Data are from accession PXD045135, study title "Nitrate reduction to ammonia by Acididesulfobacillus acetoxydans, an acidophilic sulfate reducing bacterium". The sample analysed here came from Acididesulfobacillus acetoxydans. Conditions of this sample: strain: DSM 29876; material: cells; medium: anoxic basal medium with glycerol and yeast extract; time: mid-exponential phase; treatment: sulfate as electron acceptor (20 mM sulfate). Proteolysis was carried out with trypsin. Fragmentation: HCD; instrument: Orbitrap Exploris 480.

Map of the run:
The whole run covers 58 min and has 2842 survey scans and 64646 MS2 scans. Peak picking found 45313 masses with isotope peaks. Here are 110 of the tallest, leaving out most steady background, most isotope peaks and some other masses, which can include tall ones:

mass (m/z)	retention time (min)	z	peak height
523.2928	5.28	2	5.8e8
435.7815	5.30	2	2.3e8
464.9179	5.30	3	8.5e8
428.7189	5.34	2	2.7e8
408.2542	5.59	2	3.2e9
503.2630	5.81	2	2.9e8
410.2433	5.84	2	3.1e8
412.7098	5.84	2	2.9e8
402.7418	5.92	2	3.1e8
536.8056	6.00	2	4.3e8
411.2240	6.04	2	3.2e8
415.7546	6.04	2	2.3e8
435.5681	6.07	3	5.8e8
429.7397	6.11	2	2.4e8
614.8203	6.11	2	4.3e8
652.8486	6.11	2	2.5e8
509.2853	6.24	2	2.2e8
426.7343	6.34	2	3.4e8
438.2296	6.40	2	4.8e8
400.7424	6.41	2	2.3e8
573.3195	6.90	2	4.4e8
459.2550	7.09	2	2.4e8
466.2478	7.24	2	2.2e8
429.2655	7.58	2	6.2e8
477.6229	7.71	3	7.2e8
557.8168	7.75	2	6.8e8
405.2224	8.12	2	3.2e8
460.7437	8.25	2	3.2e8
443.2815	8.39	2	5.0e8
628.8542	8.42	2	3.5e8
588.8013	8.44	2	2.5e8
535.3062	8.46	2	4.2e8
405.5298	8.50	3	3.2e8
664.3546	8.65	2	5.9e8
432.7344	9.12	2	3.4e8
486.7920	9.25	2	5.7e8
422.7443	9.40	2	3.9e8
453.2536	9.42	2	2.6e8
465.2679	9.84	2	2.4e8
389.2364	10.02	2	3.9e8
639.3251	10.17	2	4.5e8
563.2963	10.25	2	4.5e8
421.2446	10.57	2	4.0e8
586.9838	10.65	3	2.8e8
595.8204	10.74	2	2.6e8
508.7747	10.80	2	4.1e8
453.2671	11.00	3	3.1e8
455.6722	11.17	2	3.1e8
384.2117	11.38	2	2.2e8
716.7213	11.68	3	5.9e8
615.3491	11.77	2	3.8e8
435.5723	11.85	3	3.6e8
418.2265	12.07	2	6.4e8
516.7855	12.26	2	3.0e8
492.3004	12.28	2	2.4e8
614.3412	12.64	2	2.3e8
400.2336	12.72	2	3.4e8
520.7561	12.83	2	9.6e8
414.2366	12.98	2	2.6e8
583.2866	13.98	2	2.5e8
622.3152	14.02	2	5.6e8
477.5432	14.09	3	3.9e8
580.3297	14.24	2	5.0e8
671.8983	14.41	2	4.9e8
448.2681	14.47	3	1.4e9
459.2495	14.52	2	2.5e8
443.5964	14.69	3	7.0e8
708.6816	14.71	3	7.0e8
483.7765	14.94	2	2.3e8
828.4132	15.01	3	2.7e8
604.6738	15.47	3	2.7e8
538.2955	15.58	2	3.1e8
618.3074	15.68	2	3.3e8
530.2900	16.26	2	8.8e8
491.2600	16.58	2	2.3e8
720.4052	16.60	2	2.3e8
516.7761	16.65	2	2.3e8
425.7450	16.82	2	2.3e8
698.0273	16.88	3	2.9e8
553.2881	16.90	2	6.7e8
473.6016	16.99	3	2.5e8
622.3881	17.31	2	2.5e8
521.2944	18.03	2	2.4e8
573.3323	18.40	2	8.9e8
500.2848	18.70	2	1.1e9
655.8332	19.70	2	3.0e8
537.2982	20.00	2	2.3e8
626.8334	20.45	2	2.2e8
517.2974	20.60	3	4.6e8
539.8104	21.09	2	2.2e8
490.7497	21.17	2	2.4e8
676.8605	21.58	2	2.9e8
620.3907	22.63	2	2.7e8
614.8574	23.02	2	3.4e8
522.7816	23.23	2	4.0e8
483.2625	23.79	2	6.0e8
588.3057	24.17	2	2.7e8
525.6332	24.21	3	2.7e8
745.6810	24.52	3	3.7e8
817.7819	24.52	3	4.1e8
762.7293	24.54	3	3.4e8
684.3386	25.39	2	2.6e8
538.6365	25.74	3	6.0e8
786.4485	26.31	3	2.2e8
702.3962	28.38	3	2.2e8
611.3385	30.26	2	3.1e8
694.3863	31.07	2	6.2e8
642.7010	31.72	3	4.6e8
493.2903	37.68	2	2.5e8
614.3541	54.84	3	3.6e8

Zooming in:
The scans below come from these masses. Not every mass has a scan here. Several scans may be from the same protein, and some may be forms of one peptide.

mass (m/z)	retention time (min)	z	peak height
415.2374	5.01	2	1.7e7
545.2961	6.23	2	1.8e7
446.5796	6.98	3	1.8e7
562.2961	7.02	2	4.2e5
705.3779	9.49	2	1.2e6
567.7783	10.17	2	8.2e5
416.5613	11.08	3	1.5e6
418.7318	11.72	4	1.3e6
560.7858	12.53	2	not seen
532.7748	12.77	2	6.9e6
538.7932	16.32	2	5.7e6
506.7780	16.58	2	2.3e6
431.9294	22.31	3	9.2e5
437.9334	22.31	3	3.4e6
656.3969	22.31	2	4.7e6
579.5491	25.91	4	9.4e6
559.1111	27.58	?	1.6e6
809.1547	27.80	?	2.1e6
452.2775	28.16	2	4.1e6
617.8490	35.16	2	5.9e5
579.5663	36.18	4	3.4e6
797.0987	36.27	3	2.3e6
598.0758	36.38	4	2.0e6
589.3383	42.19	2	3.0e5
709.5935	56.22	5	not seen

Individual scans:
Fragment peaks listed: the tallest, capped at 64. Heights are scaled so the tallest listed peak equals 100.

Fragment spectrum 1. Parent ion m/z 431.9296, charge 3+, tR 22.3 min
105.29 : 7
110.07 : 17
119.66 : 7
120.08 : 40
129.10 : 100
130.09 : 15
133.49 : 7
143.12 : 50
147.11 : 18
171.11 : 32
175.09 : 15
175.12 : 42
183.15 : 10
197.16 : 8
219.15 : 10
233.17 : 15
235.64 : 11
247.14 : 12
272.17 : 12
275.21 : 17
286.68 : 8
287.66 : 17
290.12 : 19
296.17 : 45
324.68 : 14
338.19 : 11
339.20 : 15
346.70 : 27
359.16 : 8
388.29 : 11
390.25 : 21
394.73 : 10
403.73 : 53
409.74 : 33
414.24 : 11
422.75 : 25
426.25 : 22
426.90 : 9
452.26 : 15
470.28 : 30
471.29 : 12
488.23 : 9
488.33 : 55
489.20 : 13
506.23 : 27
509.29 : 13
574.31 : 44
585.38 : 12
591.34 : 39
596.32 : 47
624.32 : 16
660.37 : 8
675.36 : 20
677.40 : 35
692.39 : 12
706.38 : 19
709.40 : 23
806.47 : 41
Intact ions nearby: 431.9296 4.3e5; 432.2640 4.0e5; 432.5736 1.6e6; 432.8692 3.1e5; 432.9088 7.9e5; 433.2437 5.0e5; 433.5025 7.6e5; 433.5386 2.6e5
Peptide: KVFLPLSGPT(-18.01)PR [65%]; or KVFLPLS(-18.01)GPTPR [15%]
Positional isomers that this scan does not fully resolve.
Assignments for the first candidate:
120.08: imm(F)
175.12: y(1)
272.17: y(2)
338.19: y(3)-NH3
346.70: y(7)-NH3 2+
394.73: y(8)-H2O 2+
403.73: y(8) 2+
426.25: p-NH3 3+
452.26: y(4)
488.33: b(4)
509.29: y(5)
585.38: b(5)
596.32: y(6)
709.40: y(7)
806.47: y(8)

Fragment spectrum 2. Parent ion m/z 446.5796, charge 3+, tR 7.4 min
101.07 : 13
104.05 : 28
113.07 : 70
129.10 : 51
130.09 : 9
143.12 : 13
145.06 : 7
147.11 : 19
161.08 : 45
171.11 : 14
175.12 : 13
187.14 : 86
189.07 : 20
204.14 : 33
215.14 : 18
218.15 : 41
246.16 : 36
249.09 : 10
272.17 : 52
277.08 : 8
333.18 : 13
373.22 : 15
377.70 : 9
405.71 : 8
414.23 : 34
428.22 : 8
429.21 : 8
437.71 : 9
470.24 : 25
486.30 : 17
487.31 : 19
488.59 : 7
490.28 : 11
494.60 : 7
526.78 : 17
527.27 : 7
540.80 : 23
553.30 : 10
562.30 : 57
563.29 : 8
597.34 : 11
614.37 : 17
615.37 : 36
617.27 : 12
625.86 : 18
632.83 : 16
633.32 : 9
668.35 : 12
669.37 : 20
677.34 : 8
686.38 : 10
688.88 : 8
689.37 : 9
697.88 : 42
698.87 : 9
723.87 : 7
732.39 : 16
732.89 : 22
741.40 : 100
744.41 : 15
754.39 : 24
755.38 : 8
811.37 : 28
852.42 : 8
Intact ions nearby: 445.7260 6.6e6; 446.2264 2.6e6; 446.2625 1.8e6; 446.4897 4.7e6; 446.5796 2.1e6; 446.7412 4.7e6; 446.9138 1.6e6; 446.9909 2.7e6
Peptide: TLALKGHTDEPR [99%]
Assignments:
175.12: y(1)
187.14: a(2)
215.14: b(2)
272.17: y(2)
470.24: y(8) 2+
526.78: y(9) 2+
553.30: y(10)-H2O 2+
562.30: y(10) 2+
811.37: y(7)

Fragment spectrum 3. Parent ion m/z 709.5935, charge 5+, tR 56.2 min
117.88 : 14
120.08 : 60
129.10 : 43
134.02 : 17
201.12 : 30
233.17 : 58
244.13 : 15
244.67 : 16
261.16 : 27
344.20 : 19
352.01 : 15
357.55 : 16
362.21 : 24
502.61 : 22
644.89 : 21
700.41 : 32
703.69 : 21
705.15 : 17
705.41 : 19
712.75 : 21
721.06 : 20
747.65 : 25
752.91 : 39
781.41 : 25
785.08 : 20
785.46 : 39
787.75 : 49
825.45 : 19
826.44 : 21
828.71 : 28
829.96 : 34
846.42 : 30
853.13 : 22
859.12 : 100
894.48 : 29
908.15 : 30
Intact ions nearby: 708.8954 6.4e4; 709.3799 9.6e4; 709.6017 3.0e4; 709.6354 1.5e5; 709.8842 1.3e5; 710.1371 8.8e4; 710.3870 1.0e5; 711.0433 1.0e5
Peptide: no peptide assigned

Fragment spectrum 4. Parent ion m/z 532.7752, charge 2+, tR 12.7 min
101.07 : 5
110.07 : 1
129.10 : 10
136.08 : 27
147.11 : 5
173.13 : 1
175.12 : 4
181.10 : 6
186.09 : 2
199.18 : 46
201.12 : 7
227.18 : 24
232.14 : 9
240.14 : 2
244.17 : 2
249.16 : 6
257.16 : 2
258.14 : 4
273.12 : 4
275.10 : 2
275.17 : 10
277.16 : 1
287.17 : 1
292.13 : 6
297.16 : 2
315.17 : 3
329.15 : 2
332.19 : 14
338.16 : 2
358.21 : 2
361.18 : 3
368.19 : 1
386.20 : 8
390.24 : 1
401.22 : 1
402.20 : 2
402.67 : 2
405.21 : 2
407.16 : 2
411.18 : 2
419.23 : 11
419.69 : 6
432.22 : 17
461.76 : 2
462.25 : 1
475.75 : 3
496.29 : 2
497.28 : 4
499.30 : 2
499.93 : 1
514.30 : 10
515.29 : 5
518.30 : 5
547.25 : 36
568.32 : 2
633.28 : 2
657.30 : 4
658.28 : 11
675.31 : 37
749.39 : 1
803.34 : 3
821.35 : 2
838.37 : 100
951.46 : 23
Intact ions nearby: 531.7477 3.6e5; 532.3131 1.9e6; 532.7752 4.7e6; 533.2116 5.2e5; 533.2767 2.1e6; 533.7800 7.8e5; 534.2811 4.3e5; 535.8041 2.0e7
Peptide: ILYQDAEGR [99%]
Assignments:
101.07: imm(Q)
136.08: imm(Y)
175.12: y(1)
199.18: a(2)
227.18: b(2)
232.14: y(2)
249.16: int. LY-CO
277.16: int. LY
292.13: int. YQ
329.15: y(6)-H2O 2+
338.16: y(6) 2+
361.18: y(3)
390.24: b(3)
405.21: int. LYQ
407.16: int. YQD
411.18: y(7)-NH3 2+
419.69: y(7) 2+
432.22: y(4)
518.30: b(4)
547.25: y(5)
657.30: y(6)-H2O
658.28: y(6)-NH3
675.31: y(6)
821.35: y(7)-NH3
838.37: y(7)
951.46: y(8)

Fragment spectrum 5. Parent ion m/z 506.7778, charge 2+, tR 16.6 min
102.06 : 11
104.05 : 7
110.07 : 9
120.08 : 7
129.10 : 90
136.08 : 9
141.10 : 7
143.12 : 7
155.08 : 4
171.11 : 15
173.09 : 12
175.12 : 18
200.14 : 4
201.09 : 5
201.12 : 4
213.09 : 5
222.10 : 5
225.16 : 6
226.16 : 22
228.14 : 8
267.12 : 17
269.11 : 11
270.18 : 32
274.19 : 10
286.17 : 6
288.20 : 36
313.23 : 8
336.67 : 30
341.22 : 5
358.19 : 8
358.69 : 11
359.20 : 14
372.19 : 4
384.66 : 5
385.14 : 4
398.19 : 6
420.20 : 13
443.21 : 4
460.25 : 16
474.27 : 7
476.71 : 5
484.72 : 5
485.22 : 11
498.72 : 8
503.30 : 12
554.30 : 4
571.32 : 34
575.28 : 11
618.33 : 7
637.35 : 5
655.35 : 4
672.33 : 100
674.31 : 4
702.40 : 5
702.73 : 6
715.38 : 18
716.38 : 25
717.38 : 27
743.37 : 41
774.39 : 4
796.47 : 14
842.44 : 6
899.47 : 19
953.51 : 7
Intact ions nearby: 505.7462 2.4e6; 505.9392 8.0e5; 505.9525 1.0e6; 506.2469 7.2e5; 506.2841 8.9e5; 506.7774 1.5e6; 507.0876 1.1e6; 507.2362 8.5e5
Peptide: LGVAPDGDLR [99%]
Assignments:
143.12: a(2)
171.11: b(2)
175.12: y(1)
228.14: int. GVA
270.18: b(3)
288.20: y(2)
313.23: a(4)
336.67: y(6) 2+
341.22: b(4)
372.19: y(7) 2+
385.14: int. PDGD
460.25: y(4)
575.28: y(5)
672.33: y(6)
743.37: y(7)
842.44: y(8)
899.47: y(9)

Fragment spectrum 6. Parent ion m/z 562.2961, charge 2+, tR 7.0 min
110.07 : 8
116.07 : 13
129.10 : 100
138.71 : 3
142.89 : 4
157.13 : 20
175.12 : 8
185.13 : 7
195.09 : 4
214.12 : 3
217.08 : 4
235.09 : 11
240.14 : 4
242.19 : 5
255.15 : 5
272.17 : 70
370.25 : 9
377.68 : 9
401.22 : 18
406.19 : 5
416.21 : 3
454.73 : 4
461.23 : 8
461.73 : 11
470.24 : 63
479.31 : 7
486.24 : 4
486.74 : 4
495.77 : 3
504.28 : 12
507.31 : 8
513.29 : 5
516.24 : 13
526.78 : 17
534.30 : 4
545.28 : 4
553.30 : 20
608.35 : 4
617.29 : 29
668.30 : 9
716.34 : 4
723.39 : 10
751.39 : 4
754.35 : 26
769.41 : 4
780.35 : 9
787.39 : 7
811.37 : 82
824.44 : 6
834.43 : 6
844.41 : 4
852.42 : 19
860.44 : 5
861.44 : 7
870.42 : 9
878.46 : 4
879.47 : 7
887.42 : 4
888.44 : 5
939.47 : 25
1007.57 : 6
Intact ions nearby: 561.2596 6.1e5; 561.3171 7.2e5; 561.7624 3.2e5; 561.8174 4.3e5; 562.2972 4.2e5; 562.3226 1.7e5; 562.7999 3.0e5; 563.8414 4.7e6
Relative to scan 2, this peptide measures about 214.14 Da lighter. Recurring here: that scan's y(1), y(2), y(7), y(8) 2+ and y(9) 2+.
Peptide: ALKGHTDEPR [99%]
Assignments:
110.07: imm(H)
157.13: a(2)
175.12: y(1)
185.13: b(2)
195.09: int. GH
217.08: int. TD
242.19: int. LK
255.15: y(2)-NH3
272.17: y(2)
370.25: b(4)
377.68: y(6) 2+
401.22: y(3)
406.19: y(7) 2+
461.23: y(8)-H2O 2+
470.24: y(8) 2+
479.31: a(5)
507.31: b(5)
516.24: y(4)
526.78: y(9) 2+
553.30: p-H2O 2+
608.35: b(6)
617.29: y(5)
723.39: b(7)
754.35: y(6)
811.37: y(7)
852.42: b(8)
939.47: y(8)

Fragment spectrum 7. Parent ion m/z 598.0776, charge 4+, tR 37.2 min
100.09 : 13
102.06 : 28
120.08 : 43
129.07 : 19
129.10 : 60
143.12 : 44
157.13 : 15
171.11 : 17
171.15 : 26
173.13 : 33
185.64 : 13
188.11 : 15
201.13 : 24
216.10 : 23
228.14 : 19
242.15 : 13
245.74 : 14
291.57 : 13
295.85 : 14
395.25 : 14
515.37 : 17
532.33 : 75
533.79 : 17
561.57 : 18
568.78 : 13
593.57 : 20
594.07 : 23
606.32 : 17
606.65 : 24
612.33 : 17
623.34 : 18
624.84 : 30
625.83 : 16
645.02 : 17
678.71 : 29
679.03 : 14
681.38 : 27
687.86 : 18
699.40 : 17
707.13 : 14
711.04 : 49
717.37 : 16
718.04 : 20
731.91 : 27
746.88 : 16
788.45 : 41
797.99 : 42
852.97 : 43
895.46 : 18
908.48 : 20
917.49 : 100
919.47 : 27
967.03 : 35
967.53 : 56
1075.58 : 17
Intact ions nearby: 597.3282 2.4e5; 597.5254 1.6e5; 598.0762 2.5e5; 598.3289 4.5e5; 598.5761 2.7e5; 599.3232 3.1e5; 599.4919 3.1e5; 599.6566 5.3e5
Peptide: AGINTVEELTLKTEEDMIKVR [99%]
Assignments:
102.06: imm(E)
129.07: b(2)
242.15: b(3)
515.37: y(4)
593.57: p-H2O 4+
624.84: y(10) 2+
645.02: y(16) 3+
678.71: y(17) 3+
681.38: y(11) 2+
731.91: y(12) 2+
788.45: y(13) 2+
852.97: y(14) 2+
908.48: y(15)-H2O 2+
917.49: y(15) 2+
967.03: y(16) 2+
967.53: y(16) 2+ iso1

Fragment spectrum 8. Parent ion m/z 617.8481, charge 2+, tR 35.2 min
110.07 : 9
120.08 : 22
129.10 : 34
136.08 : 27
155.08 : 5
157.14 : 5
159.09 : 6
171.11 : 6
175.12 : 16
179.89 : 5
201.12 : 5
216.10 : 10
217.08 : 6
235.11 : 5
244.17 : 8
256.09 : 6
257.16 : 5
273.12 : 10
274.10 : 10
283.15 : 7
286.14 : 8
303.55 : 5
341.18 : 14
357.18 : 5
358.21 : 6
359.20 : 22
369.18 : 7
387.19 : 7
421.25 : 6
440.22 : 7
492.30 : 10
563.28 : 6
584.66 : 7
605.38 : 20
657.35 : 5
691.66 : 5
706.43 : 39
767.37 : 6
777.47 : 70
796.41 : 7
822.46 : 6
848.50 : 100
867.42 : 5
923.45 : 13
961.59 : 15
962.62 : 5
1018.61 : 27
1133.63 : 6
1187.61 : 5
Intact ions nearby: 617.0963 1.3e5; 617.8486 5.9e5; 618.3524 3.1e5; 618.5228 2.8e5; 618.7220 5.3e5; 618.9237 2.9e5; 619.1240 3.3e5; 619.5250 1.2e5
Peptide: TN(+0.98)GLAATLAFVR [98%]
Assignments:
120.08: imm(F)
171.11: int. GL
175.12: y(1)
217.08: b(2)
256.09: b(3)-H2O
257.16: y(2)-NH3
274.10: b(3)
286.14: int. N(+0.98)GL
357.18: int. N(+0.98)GLA
359.20: a(4)
369.18: b(4)-H2O
387.19: b(4)
421.25: y(3)
440.22: b(5)-H2O
492.30: y(4)
605.38: y(5)
706.43: y(6)
777.47: y(7)
796.41: b(9)-H2O
848.50: y(8)
961.59: y(9)
1018.61: y(10)
1133.63: y(11)

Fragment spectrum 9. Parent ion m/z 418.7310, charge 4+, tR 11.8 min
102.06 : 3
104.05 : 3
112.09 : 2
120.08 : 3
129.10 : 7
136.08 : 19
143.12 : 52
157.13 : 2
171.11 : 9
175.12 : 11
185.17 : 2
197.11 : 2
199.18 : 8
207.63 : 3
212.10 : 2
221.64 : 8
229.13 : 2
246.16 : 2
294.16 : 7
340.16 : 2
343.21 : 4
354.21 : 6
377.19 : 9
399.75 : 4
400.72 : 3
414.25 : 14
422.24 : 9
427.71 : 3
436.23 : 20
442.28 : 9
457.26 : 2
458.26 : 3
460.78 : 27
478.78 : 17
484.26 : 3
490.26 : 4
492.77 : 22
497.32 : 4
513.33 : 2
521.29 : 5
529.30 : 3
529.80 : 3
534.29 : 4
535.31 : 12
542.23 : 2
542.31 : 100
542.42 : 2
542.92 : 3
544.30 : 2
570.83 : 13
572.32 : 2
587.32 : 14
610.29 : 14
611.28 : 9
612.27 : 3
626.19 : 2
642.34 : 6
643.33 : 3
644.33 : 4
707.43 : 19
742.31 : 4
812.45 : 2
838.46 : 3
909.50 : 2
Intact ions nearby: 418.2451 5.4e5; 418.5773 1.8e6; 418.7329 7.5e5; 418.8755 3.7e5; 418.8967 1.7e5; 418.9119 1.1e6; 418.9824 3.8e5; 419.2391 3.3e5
Peptide: RAPDRGFALTPNQTK [90%]
Assignments:
112.09: imm(R-NH3)
120.08: imm(F)
129.10: y(1)-H2O
212.10: b(4)-NH3 2+
294.16: y(5) 2+
400.72: b(7) 2+
436.23: b(8) 2+
490.26: y(4)
492.77: b(9) 2+
534.29: b(10)-H2O 2+
587.32: y(5)
Likely also present: GLYGRPPAPVAR (3+, m/z 418.58): b(2) 171.11, y(1) 175.12, y(2) 246.16, y(4) 442.28, y(7) 707.43, b(8) 812.45, b(9) 909.50

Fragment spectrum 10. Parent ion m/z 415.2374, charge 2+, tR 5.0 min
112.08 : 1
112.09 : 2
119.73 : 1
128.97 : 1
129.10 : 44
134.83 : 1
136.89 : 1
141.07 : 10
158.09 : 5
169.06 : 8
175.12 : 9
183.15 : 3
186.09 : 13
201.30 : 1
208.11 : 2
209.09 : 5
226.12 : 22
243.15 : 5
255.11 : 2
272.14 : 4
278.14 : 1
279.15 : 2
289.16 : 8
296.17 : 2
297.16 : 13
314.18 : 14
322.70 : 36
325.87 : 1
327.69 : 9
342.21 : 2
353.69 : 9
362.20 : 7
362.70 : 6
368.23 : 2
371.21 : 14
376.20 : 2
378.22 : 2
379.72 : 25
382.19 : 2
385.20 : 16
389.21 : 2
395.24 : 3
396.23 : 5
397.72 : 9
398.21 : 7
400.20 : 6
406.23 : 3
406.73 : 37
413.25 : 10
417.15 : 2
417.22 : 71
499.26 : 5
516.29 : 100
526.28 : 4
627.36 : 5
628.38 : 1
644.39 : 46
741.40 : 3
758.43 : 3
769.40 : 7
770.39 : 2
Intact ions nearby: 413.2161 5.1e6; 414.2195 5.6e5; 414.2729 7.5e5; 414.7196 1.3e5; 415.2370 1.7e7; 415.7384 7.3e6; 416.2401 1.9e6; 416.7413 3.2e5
Peptide: ANKVQNR [99%]
Assignments:
112.09: imm(R-NH3)
158.09: a(2)
169.06: b(2)-NH3
175.12: y(1)
186.09: b(2)
243.15: int. NK
272.14: y(2)-NH3
289.16: y(2)
296.17: b(3)-H2O
297.16: b(3)-NH3
314.18: b(3)
322.70: y(5) 2+
342.21: int. NKV
371.21: y(6)-NH3 2+
379.72: y(6) 2+
395.24: b(4)-H2O
396.23: b(4)-NH3
400.20: y(3)-NH3
406.23: p-H2O 2+
406.73: p-NH3 2+
413.25: b(4)
417.22: y(3)
499.26: y(4)-NH3
516.29: y(4)
627.36: y(5)-NH3
644.39: y(5)
741.40: y(6)-NH3
758.43: y(6)

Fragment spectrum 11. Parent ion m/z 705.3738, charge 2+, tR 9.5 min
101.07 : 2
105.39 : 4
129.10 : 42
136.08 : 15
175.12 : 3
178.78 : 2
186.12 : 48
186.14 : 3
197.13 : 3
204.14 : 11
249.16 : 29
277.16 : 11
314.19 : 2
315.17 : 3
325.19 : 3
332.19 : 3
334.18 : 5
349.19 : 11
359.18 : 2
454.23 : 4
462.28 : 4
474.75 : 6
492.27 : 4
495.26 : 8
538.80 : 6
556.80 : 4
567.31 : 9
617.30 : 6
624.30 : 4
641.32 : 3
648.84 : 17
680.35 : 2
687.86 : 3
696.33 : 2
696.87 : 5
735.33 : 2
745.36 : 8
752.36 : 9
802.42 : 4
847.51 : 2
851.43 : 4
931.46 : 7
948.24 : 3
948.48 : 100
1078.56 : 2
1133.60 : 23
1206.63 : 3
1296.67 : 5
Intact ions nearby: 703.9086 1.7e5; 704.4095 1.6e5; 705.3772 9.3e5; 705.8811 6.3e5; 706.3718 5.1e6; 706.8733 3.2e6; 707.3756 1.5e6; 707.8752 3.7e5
Peptide: IYGKPVQEYQGK [90%]
Assignments:
101.07: imm(Q)
129.10: y(1)-H2O
136.08: imm(Y)
186.12: y(2)-H2O
197.13: int. PV
204.14: y(2)
249.16: a(2)
277.16: b(2)
314.19: y(3)-H2O
315.17: y(3)-NH3
325.19: int. PVQ
332.19: y(3)
334.18: b(3)
349.19: int. YGK
454.23: int. PVQE
462.28: b(4)
474.75: y(8) 2+
495.26: y(4)
538.80: y(9) 2+
567.31: y(10) 2+
617.30: int. PVQEY
624.30: y(5)
648.84: y(11) 2+
696.87: p-NH3 2+
735.33: y(6)-NH3
745.36: int. PVQEYQ
752.36: y(6)
851.43: y(7)
931.46: y(8)-NH3
948.48: y(8)
1078.56: b(9)
1133.60: y(10)
1206.63: b(10)
1296.67: y(11)

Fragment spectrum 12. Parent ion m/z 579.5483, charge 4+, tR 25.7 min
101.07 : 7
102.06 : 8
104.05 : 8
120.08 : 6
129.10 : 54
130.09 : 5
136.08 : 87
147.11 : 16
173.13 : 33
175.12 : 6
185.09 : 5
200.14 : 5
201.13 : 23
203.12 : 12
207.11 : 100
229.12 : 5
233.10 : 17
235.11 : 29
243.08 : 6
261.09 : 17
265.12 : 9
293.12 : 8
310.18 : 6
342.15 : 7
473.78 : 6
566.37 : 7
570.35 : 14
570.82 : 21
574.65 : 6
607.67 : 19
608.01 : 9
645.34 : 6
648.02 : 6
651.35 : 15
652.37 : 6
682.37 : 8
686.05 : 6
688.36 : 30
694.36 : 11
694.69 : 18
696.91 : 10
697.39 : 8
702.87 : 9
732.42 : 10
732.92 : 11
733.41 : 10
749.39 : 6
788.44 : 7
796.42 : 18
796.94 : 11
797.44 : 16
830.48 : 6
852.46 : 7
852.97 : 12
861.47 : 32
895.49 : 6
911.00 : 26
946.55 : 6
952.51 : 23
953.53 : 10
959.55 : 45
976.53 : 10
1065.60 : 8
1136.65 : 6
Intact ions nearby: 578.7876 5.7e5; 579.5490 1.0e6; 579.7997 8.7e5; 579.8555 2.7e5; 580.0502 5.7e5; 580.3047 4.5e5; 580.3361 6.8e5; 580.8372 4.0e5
Peptide: AYEMVEEAKQALGVDDKKYK [99%]
Assignments:
101.07: imm(Q)
102.06: imm(E)
104.05: imm(M)
129.10: y(1)-H2O
130.09: y(1)-NH3
136.08: imm(Y)
147.11: y(1)
200.14: int. AK
201.13: int. VE-CO
207.11: a(2)
229.12: int. VE
233.10: int. EM-CO
235.11: b(2)
243.08: int. EM-H2O
261.09: int. EM
265.12: int. YE-CO
293.12: int. YE
310.18: y(2)
566.37: y(4)
574.65: y(15) 3+
607.67: y(16) 3+
651.35: y(17) 3+
694.36: y(18) 3+
694.69: y(18) 3+ iso1
696.91: y(12) 2+
732.42: y(13) 2+
732.92: y(13) 2+ iso1
788.44: y(14)-NH3 2+
796.42: y(6)
796.94: y(14) 2+
852.46: y(15)-H2O 2+
852.97: y(15)-NH3 2+
861.47: y(15) 2+
895.49: y(7)
911.00: y(16) 2+
952.51: y(8)
976.53: y(17) 2+
1065.60: y(9)
1136.65: y(10)

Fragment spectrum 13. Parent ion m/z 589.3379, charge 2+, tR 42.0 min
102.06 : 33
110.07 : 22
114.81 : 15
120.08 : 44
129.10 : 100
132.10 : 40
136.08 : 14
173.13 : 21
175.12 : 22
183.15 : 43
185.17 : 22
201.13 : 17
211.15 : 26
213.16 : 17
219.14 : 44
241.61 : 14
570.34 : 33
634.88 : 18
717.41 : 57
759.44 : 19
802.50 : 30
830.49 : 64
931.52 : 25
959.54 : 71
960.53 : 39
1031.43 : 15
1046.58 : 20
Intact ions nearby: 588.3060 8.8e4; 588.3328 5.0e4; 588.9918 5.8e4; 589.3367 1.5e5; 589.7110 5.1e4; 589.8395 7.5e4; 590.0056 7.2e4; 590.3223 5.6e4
Peptide: TRLQAFLESL [99%]
Assignments:
102.06: imm(E)
120.08: imm(F)
132.10: y(1)
201.13: y(2)-H2O
219.14: y(2)
570.34: b(5)
717.41: b(6)
802.50: a(7)
830.49: b(7)
959.54: b(8)
1046.58: b(9)

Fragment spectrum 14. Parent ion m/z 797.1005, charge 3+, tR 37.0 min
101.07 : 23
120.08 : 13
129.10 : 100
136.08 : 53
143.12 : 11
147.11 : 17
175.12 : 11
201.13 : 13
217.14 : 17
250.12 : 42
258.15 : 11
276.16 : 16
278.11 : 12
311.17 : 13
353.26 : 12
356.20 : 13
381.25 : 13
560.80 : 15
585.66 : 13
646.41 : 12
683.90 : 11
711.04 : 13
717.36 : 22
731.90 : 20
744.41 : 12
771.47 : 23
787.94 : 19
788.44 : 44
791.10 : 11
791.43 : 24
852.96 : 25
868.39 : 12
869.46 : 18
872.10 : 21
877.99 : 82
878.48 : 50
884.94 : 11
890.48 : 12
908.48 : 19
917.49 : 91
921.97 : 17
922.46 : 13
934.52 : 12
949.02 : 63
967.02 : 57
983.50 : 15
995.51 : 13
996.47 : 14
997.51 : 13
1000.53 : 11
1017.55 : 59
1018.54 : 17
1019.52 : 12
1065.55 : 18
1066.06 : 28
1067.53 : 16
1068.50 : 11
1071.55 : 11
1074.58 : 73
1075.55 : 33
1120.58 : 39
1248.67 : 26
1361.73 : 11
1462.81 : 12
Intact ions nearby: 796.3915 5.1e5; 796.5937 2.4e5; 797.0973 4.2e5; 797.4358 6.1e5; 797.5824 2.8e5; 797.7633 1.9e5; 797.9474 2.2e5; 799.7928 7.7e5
The same neutral mass as scan 7, in a different charge state and at about the same time. Shared peaks include scan 7's y(12) 2+, y(13) 2+, y(14) 2+, y(15) 2+ and y(16) 2+.
Peptide: AGINTVEELTLKTEEDMIKVR [99%]
Assignments:
101.07: a(2)
175.12: y(1)
201.13: int. TV
356.20: b(4)
646.41: y(5)
731.90: y(12) 2+
744.41: y(6)-NH3
788.44: y(13) 2+
791.10: p-H2O 3+
791.43: p-NH3 3+
852.96: y(14) 2+
890.48: y(7)
908.48: y(15)-H2O 2+
917.49: y(15) 2+
967.02: y(16) 2+
1017.55: y(17) 2+
1019.52: y(8)
1065.55: y(18)-H2O 2+
1066.06: y(18)-NH3 2+
1074.58: y(18) 2+
1120.58: y(9)
1248.67: y(10)
1361.73: y(11)
1462.81: y(12)

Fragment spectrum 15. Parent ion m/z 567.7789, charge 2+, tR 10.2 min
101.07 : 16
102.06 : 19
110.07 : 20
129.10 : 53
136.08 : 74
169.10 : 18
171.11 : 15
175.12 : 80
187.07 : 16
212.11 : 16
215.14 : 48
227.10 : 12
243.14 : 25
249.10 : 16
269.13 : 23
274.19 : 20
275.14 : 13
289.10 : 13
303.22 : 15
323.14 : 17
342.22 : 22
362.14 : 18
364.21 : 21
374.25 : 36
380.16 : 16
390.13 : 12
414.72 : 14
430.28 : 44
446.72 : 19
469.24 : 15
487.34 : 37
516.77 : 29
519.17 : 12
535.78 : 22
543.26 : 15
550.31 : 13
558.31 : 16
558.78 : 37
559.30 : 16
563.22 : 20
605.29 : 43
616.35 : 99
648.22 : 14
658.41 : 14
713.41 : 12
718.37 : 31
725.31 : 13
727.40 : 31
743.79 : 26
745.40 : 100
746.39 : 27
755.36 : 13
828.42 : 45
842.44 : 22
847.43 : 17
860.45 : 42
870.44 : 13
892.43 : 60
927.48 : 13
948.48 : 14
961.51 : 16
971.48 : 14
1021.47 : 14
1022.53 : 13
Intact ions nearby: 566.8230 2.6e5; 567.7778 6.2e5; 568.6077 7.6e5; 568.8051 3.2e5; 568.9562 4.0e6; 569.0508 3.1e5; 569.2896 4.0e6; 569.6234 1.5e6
Peptide: LEM(+15.99)EGEGVVR [99%]
Assignments:
102.06: imm(E)
175.12: y(1)
215.14: a(2)
243.14: b(2)
274.19: y(2)
414.72: y(8)-CH4SO 2+
430.28: y(4)
446.72: y(8) 2+
535.78: p-CH4SO 2+
558.78: p-H2O 2+
616.35: y(6)
745.40: y(7)
892.43: y(8)
1021.47: y(9)

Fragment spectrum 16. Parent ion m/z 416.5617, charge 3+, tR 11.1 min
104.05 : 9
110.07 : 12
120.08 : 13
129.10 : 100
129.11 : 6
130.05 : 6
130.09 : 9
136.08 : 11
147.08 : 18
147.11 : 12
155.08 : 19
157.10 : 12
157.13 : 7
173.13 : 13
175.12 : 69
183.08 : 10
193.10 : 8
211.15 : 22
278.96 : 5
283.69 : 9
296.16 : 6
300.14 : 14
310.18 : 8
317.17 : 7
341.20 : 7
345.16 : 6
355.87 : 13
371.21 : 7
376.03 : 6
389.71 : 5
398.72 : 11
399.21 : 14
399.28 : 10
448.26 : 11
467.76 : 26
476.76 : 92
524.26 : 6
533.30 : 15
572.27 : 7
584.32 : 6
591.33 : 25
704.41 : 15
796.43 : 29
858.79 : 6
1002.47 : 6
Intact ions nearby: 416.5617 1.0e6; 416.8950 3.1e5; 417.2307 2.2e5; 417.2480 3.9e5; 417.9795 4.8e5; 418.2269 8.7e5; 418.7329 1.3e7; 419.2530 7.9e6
Compared with scan 12, this peptide measures about 1067.50 Da lighter. Shared peaks include scan 12's y(1), y(2) and y(6).
Peptide: (-17.03)-QALGVDDKKYK [99%]
Assignments:
129.10: y(1)-H2O
130.09: y(1)-NH3
136.08: imm(Y)
147.08: y(2)-NH3 2+
147.11: y(1)
155.08: a(2)
183.08: b(2)
283.69: y(4) 2+
296.16: b(3)
310.18: y(2)
341.20: y(5) 2+
355.87: y(9) 3+
389.71: y(6)-H2O 2+
398.72: y(6) 2+
448.26: y(7) 2+
467.76: y(8)-H2O 2+
476.76: y(8) 2+
533.30: y(9) 2+
796.43: y(6)

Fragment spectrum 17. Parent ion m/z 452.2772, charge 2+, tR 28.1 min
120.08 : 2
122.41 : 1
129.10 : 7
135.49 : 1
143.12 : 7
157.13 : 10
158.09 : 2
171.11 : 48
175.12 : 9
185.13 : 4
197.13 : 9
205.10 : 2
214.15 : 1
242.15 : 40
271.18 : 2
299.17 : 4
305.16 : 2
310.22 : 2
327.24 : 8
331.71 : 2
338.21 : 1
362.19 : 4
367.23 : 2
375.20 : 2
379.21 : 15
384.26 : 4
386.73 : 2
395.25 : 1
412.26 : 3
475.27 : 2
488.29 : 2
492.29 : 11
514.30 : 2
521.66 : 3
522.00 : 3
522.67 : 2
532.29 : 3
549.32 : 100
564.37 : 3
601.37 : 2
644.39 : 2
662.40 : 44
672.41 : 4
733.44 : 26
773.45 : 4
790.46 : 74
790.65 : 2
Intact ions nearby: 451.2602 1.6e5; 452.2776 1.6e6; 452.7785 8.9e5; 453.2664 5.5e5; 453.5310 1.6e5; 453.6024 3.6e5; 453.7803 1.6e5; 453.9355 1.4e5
Peptide: LGALGLGFR [99%]
Assignments:
120.08: imm(F)
143.12: a(2)
157.13: int. AL-CO
158.09: y(1)-NH3
171.11: b(2)
175.12: y(1)
185.13: int. AL
205.10: int. GF
214.15: a(3)
242.15: b(3)
299.17: int. GALG
305.16: y(2)-NH3
331.71: y(6) 2+
362.19: y(3)-NH3
375.20: int. GLGF
379.21: y(3)
384.26: a(5)
412.26: b(5)
475.27: y(4)-NH3
492.29: y(4)
532.29: y(5)-NH3
549.32: y(5)
662.40: y(6)
733.44: y(7)
790.46: y(8)

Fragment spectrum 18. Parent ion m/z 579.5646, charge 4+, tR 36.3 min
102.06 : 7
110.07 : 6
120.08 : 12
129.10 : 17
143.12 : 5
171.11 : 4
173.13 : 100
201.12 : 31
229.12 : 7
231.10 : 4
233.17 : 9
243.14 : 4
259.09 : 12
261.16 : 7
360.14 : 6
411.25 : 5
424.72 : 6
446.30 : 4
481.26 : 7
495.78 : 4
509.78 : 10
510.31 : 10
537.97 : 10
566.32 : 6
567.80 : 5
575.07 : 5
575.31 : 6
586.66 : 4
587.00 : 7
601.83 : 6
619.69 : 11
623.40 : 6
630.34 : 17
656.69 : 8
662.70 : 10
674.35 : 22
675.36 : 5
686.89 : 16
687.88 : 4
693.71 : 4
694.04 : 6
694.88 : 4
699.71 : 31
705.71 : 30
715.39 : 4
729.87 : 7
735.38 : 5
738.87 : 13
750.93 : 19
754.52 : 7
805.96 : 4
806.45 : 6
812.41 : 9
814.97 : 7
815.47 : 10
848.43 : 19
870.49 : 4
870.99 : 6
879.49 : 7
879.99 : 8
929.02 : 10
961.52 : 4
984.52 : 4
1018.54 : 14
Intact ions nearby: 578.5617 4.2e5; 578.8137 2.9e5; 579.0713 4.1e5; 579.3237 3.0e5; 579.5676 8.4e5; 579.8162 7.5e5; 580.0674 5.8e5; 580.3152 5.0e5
Peptide: SLEEVEQKLGALGLGFRKPED [99%]
Assignments:
102.06: imm(E)
120.08: imm(F)
143.12: int. LG-CO
171.11: int. LG
173.13: a(2)
201.12: b(2)
229.12: int. EV
231.10: int. EE-CO
243.14: int. LE
259.09: int. EE
360.14: y(3)
424.72: y(7) 2+
481.26: y(8) 2+
509.78: y(9) 2+
566.32: y(10) 2+
575.07: p-H2O 4+
575.31: p-NH3 4+
586.66: y(16) 3+
587.00: y(16) 3+ iso1
601.83: y(11) 2+
619.69: y(17) 3+
630.34: y(12) 2+
662.70: y(18) 3+
686.89: y(13) 2+
705.71: y(19) 3+
750.93: y(14) 2+
805.96: y(15)-H2O 2+
806.45: y(15)-NH3 2+
814.97: y(15) 2+
815.47: y(15) 2+ iso1
848.43: y(7)
870.49: y(16)-H2O 2+
870.99: y(16)-NH3 2+
879.49: y(16) 2+
879.99: y(16) 2+ iso1
929.02: y(17) 2+
961.52: y(8)
1018.54: y(9)

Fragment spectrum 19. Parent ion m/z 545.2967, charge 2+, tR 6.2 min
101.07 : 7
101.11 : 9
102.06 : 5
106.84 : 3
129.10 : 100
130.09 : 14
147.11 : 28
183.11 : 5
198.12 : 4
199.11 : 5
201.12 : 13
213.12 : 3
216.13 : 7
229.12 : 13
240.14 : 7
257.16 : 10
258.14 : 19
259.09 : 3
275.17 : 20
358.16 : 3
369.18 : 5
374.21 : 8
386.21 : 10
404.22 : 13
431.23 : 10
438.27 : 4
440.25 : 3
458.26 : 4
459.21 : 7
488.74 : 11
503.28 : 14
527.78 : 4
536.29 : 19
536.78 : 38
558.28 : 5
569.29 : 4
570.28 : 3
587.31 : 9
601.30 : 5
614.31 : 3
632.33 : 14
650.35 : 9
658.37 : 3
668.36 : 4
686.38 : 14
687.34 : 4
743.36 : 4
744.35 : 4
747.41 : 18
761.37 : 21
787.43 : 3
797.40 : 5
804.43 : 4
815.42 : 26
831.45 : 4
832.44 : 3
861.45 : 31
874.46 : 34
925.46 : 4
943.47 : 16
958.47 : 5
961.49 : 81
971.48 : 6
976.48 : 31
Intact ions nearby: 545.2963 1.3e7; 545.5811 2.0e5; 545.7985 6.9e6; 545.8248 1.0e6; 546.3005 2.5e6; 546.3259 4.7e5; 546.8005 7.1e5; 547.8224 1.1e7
Peptide: KSLEEVEQK [99%]
Assignments:
101.07: imm(Q)
101.11: a(1)
102.06: imm(E)
129.10: y(1)-H2O
130.09: y(1)-NH3
147.11: y(1)
183.11: int. SL-H2O
198.12: b(2)-H2O
199.11: b(2)-NH3
201.12: int. SL
216.13: b(2)
257.16: y(2)-H2O
258.14: y(2)-NH3
259.09: int. EE
275.17: y(2)
358.16: int. EEV
386.21: y(3)-H2O
404.22: y(3)
440.25: b(4)-H2O
458.26: b(4)
503.28: y(4)
536.29: p-H2O 2+
536.78: p-NH3 2+
569.29: b(5)-H2O
570.28: b(5)-NH3
587.31: b(5)
614.31: y(5)-H2O
632.33: y(5)
668.36: b(6)-H2O
686.38: b(6)
743.36: y(6)-H2O
744.35: y(6)-NH3
761.37: y(6)
787.43: a(7)
797.40: b(7)-H2O
815.42: b(7)
874.46: y(7)
925.46: b(8)-H2O
943.47: b(8)
961.49: y(8)
Likely also present: IDGGPPDYKK (2+, m/z 545.28): b(2) 229.12, y(3) 438.27, y(5) 650.35, y(6) 747.41, y(7) 804.43, y(8) 861.45, y(9) 976.48

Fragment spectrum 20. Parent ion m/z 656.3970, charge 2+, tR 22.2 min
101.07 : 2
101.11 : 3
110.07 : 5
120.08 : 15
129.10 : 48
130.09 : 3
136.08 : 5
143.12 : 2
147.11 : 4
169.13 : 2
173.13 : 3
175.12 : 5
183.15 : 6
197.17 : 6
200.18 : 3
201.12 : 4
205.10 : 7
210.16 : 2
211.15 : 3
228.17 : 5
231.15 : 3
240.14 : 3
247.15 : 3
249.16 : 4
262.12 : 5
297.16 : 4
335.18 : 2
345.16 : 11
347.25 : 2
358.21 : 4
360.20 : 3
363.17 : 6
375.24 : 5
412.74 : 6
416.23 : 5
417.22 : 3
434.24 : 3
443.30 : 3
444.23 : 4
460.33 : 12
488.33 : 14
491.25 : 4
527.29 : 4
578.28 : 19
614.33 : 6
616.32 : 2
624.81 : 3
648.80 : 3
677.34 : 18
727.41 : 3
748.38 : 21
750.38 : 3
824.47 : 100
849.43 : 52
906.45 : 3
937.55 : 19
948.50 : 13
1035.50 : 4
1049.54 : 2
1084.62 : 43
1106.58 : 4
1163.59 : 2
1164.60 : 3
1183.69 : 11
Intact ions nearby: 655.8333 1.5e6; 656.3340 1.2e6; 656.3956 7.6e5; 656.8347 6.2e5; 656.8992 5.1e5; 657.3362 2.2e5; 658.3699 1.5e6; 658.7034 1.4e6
Peptide: KVFLPLSGPTPR [99%]
Assignments:
101.11: a(1)
120.08: imm(F)
173.13: int. LS-CO
175.12: y(1)
200.18: a(2)
201.12: int. LS
210.16: b(2)-H2O
211.15: b(2)-NH3
228.17: b(2)
247.15: int. VF
347.25: a(3)
358.21: b(3)-NH3
375.24: b(3)
412.74: y(8) 2+
460.33: a(4)
488.33: b(4)
527.29: y(5)
614.33: y(6)
727.41: y(7)
824.47: y(8)
937.55: y(9)
1084.62: y(10)
1183.69: y(11)
Likely also present: FGGTVTAVSMGGAR (2+, m/z 655.83): b(2) 205.10, b(3) 262.12, y(4) 360.20, b(4) 363.17, y(6) 578.28, y(7) 677.34, y(8) 748.38, y(9) 849.43, y(10) 948.50, y(12) 1106.58, y(13) 1163.59

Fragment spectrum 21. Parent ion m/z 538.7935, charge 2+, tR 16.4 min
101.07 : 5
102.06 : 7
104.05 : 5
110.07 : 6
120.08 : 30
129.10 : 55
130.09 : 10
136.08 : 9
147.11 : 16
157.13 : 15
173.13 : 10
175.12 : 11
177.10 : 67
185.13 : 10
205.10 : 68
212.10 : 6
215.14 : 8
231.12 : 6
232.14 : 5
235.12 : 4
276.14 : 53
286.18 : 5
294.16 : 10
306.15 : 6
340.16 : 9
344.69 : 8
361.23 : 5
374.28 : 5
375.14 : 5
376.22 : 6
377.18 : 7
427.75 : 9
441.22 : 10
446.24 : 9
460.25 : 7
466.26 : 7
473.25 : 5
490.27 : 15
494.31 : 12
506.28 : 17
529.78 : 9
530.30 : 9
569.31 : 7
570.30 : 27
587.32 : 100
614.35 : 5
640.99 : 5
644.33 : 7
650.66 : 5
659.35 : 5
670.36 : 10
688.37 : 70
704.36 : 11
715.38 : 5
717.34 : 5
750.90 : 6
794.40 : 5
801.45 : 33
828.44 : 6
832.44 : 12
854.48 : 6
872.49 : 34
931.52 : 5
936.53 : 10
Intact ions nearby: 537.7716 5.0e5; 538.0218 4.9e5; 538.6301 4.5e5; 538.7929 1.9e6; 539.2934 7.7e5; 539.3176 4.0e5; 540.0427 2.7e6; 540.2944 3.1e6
Peptide: GFALTPNQTK [99%]
Assignments:
101.07: imm(Q)
120.08: imm(F)
129.10: y(1)-H2O
130.09: y(1)-NH3
147.11: y(1)
157.13: int. AL-CO
177.10: a(2)
185.13: int. AL
205.10: b(2)
212.10: int. PN
215.14: int. LT
276.14: b(3)
286.18: int. ALT
294.16: y(5) 2+
340.16: int. PNQ
344.69: y(6) 2+
376.22: y(3)
427.75: y(8)-H2O 2+
490.27: b(5)
529.78: p-H2O 2+
569.31: b(6)-H2O
587.32: b(6)
670.36: y(6)-H2O
688.37: y(6)
801.45: y(7)
854.48: y(8)-H2O
872.49: y(8)

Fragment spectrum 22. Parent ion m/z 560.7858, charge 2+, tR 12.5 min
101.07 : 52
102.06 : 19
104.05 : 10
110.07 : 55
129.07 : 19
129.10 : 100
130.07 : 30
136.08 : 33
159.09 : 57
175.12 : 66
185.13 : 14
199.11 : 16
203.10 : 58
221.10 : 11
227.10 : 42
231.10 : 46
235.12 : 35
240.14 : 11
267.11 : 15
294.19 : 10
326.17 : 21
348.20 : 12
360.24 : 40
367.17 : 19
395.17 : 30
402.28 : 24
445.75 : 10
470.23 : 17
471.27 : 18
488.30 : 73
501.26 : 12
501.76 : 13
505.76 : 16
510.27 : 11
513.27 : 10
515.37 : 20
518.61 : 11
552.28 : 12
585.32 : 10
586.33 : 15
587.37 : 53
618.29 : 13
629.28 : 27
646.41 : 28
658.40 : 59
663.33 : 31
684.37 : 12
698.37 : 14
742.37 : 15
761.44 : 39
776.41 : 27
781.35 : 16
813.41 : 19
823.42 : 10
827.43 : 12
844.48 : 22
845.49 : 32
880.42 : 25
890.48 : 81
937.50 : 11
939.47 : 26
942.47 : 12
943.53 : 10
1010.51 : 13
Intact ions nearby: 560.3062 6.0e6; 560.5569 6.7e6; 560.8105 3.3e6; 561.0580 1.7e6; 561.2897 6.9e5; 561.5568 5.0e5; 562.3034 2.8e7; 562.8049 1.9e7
Against scan 14, the neutral mass is about 1268.72 Da lighter. The peaks in common include scan 14's y(1), y(5) and y(7).
Peptide: TEEDMIKVR [90%]
Assignments:
102.06: imm(E)
104.05: imm(M)
175.12: y(1)
203.10: a(2)
231.10: b(2)
402.28: y(3)
445.75: y(7) 2+
501.26: y(8)-H2O 2+
501.76: y(8)-H2O 2+ iso1
510.27: y(8) 2+
515.37: y(4)
646.41: y(5)
761.44: y(6)
890.48: y(7)
Likely also present: GAEHPHLAQKPEVWAVQGKR (4+, m/z 560.31): b(2) 129.07, y(3) 360.24, b(4) 395.17, y(4) 488.30, y(5) 587.37, b(6) 629.28, y(6) 658.40, b(7) 742.37, b(8) 813.41, y(7) 844.48

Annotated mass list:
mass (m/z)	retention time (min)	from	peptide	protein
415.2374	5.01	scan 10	ANKVQNR	CRISPR type III-B/RAMP module-associated protein Cmr5 (A0A8S0WHN3)
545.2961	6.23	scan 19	KSLEEVEQK	rpoA
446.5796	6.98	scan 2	TLALKGHTDEPR	rpoA
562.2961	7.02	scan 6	ALKGHTDEPR	rpoA
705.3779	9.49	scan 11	IYGKPVQEYQGK	hutU
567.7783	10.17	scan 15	LEM(+15.99)EGEGVVR	rpoA
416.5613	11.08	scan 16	(-17.03)-QALGVDDKKYK	CRISPR type III-B/RAMP module-associated protein Cmr5 (A0A8S0WHN3)
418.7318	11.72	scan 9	RAPDRGFALTPNQTK	hutU
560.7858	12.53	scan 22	TEEDMIKVR	rpoA
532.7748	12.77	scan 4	ILYQDAEGR	hutU
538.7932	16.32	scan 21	GFALTPNQTK	hutU
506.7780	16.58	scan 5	LGVAPDGDLR	hutU
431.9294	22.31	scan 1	KVFLPLSGPT(-18.01)PR (uncertain)	Ferredoxin (A0A8S0W3F2), if the peptide is right
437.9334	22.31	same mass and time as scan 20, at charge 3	KVFLPLSGPTPR	Ferredoxin (A0A8S0W3F2)
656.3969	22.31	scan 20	KVFLPLSGPTPR	Ferredoxin (A0A8S0W3F2)
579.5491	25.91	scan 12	AYEMVEEAKQALGVDDKKYK	CRISPR type III-B/RAMP module-associated protein Cmr5 (A0A8S0WHN3)
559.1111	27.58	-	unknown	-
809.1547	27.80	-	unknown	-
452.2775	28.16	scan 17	LGALGLGFR	rpoA
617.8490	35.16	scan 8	TN(+0.98)GLAATLAFVR	CRISPR type III-B/RAMP module-associated protein Cmr5 (A0A8S0WHN3)
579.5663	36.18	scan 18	SLEEVEQKLGALGLGFRKPED	rpoA
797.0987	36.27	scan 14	AGINTVEELTLKTEEDMIKVR	rpoA
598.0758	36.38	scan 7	AGINTVEELTLKTEEDMIKVR	rpoA
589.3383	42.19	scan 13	TRLQAFLESL	2-hydroxyglutaryl-CoA dehydratase, D-component (A0A8S0WFN1)
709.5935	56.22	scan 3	unknown	-

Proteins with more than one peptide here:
- Scans 2, 6, 7, 14, 15, 17, 18, 19 and 22: 8 peptides of DNA-directed RNA polymerase subunit alpha (rpoA, A0A8S0W1Z5). These scans cover residues 84-95, 99-108, 269-289 and 294-315 of its 315 residues.
- Scans 4, 5, 9, 11 and 21: 5 peptides of Urocanate hydratase (hutU, A0A8S0W209). These scans cover residues 34-48, 91-102, 240-249 and 510-518 of its 679 residues.
- Scans 8, 10, 12 and 16: 4 peptides of CRISPR type III-B/RAMP module-associated protein Cmr5 (DEACI_0429, A0A8S0WHN3). These scans cover residues 2-8, 20-39 and 51-62 of its 142 residues.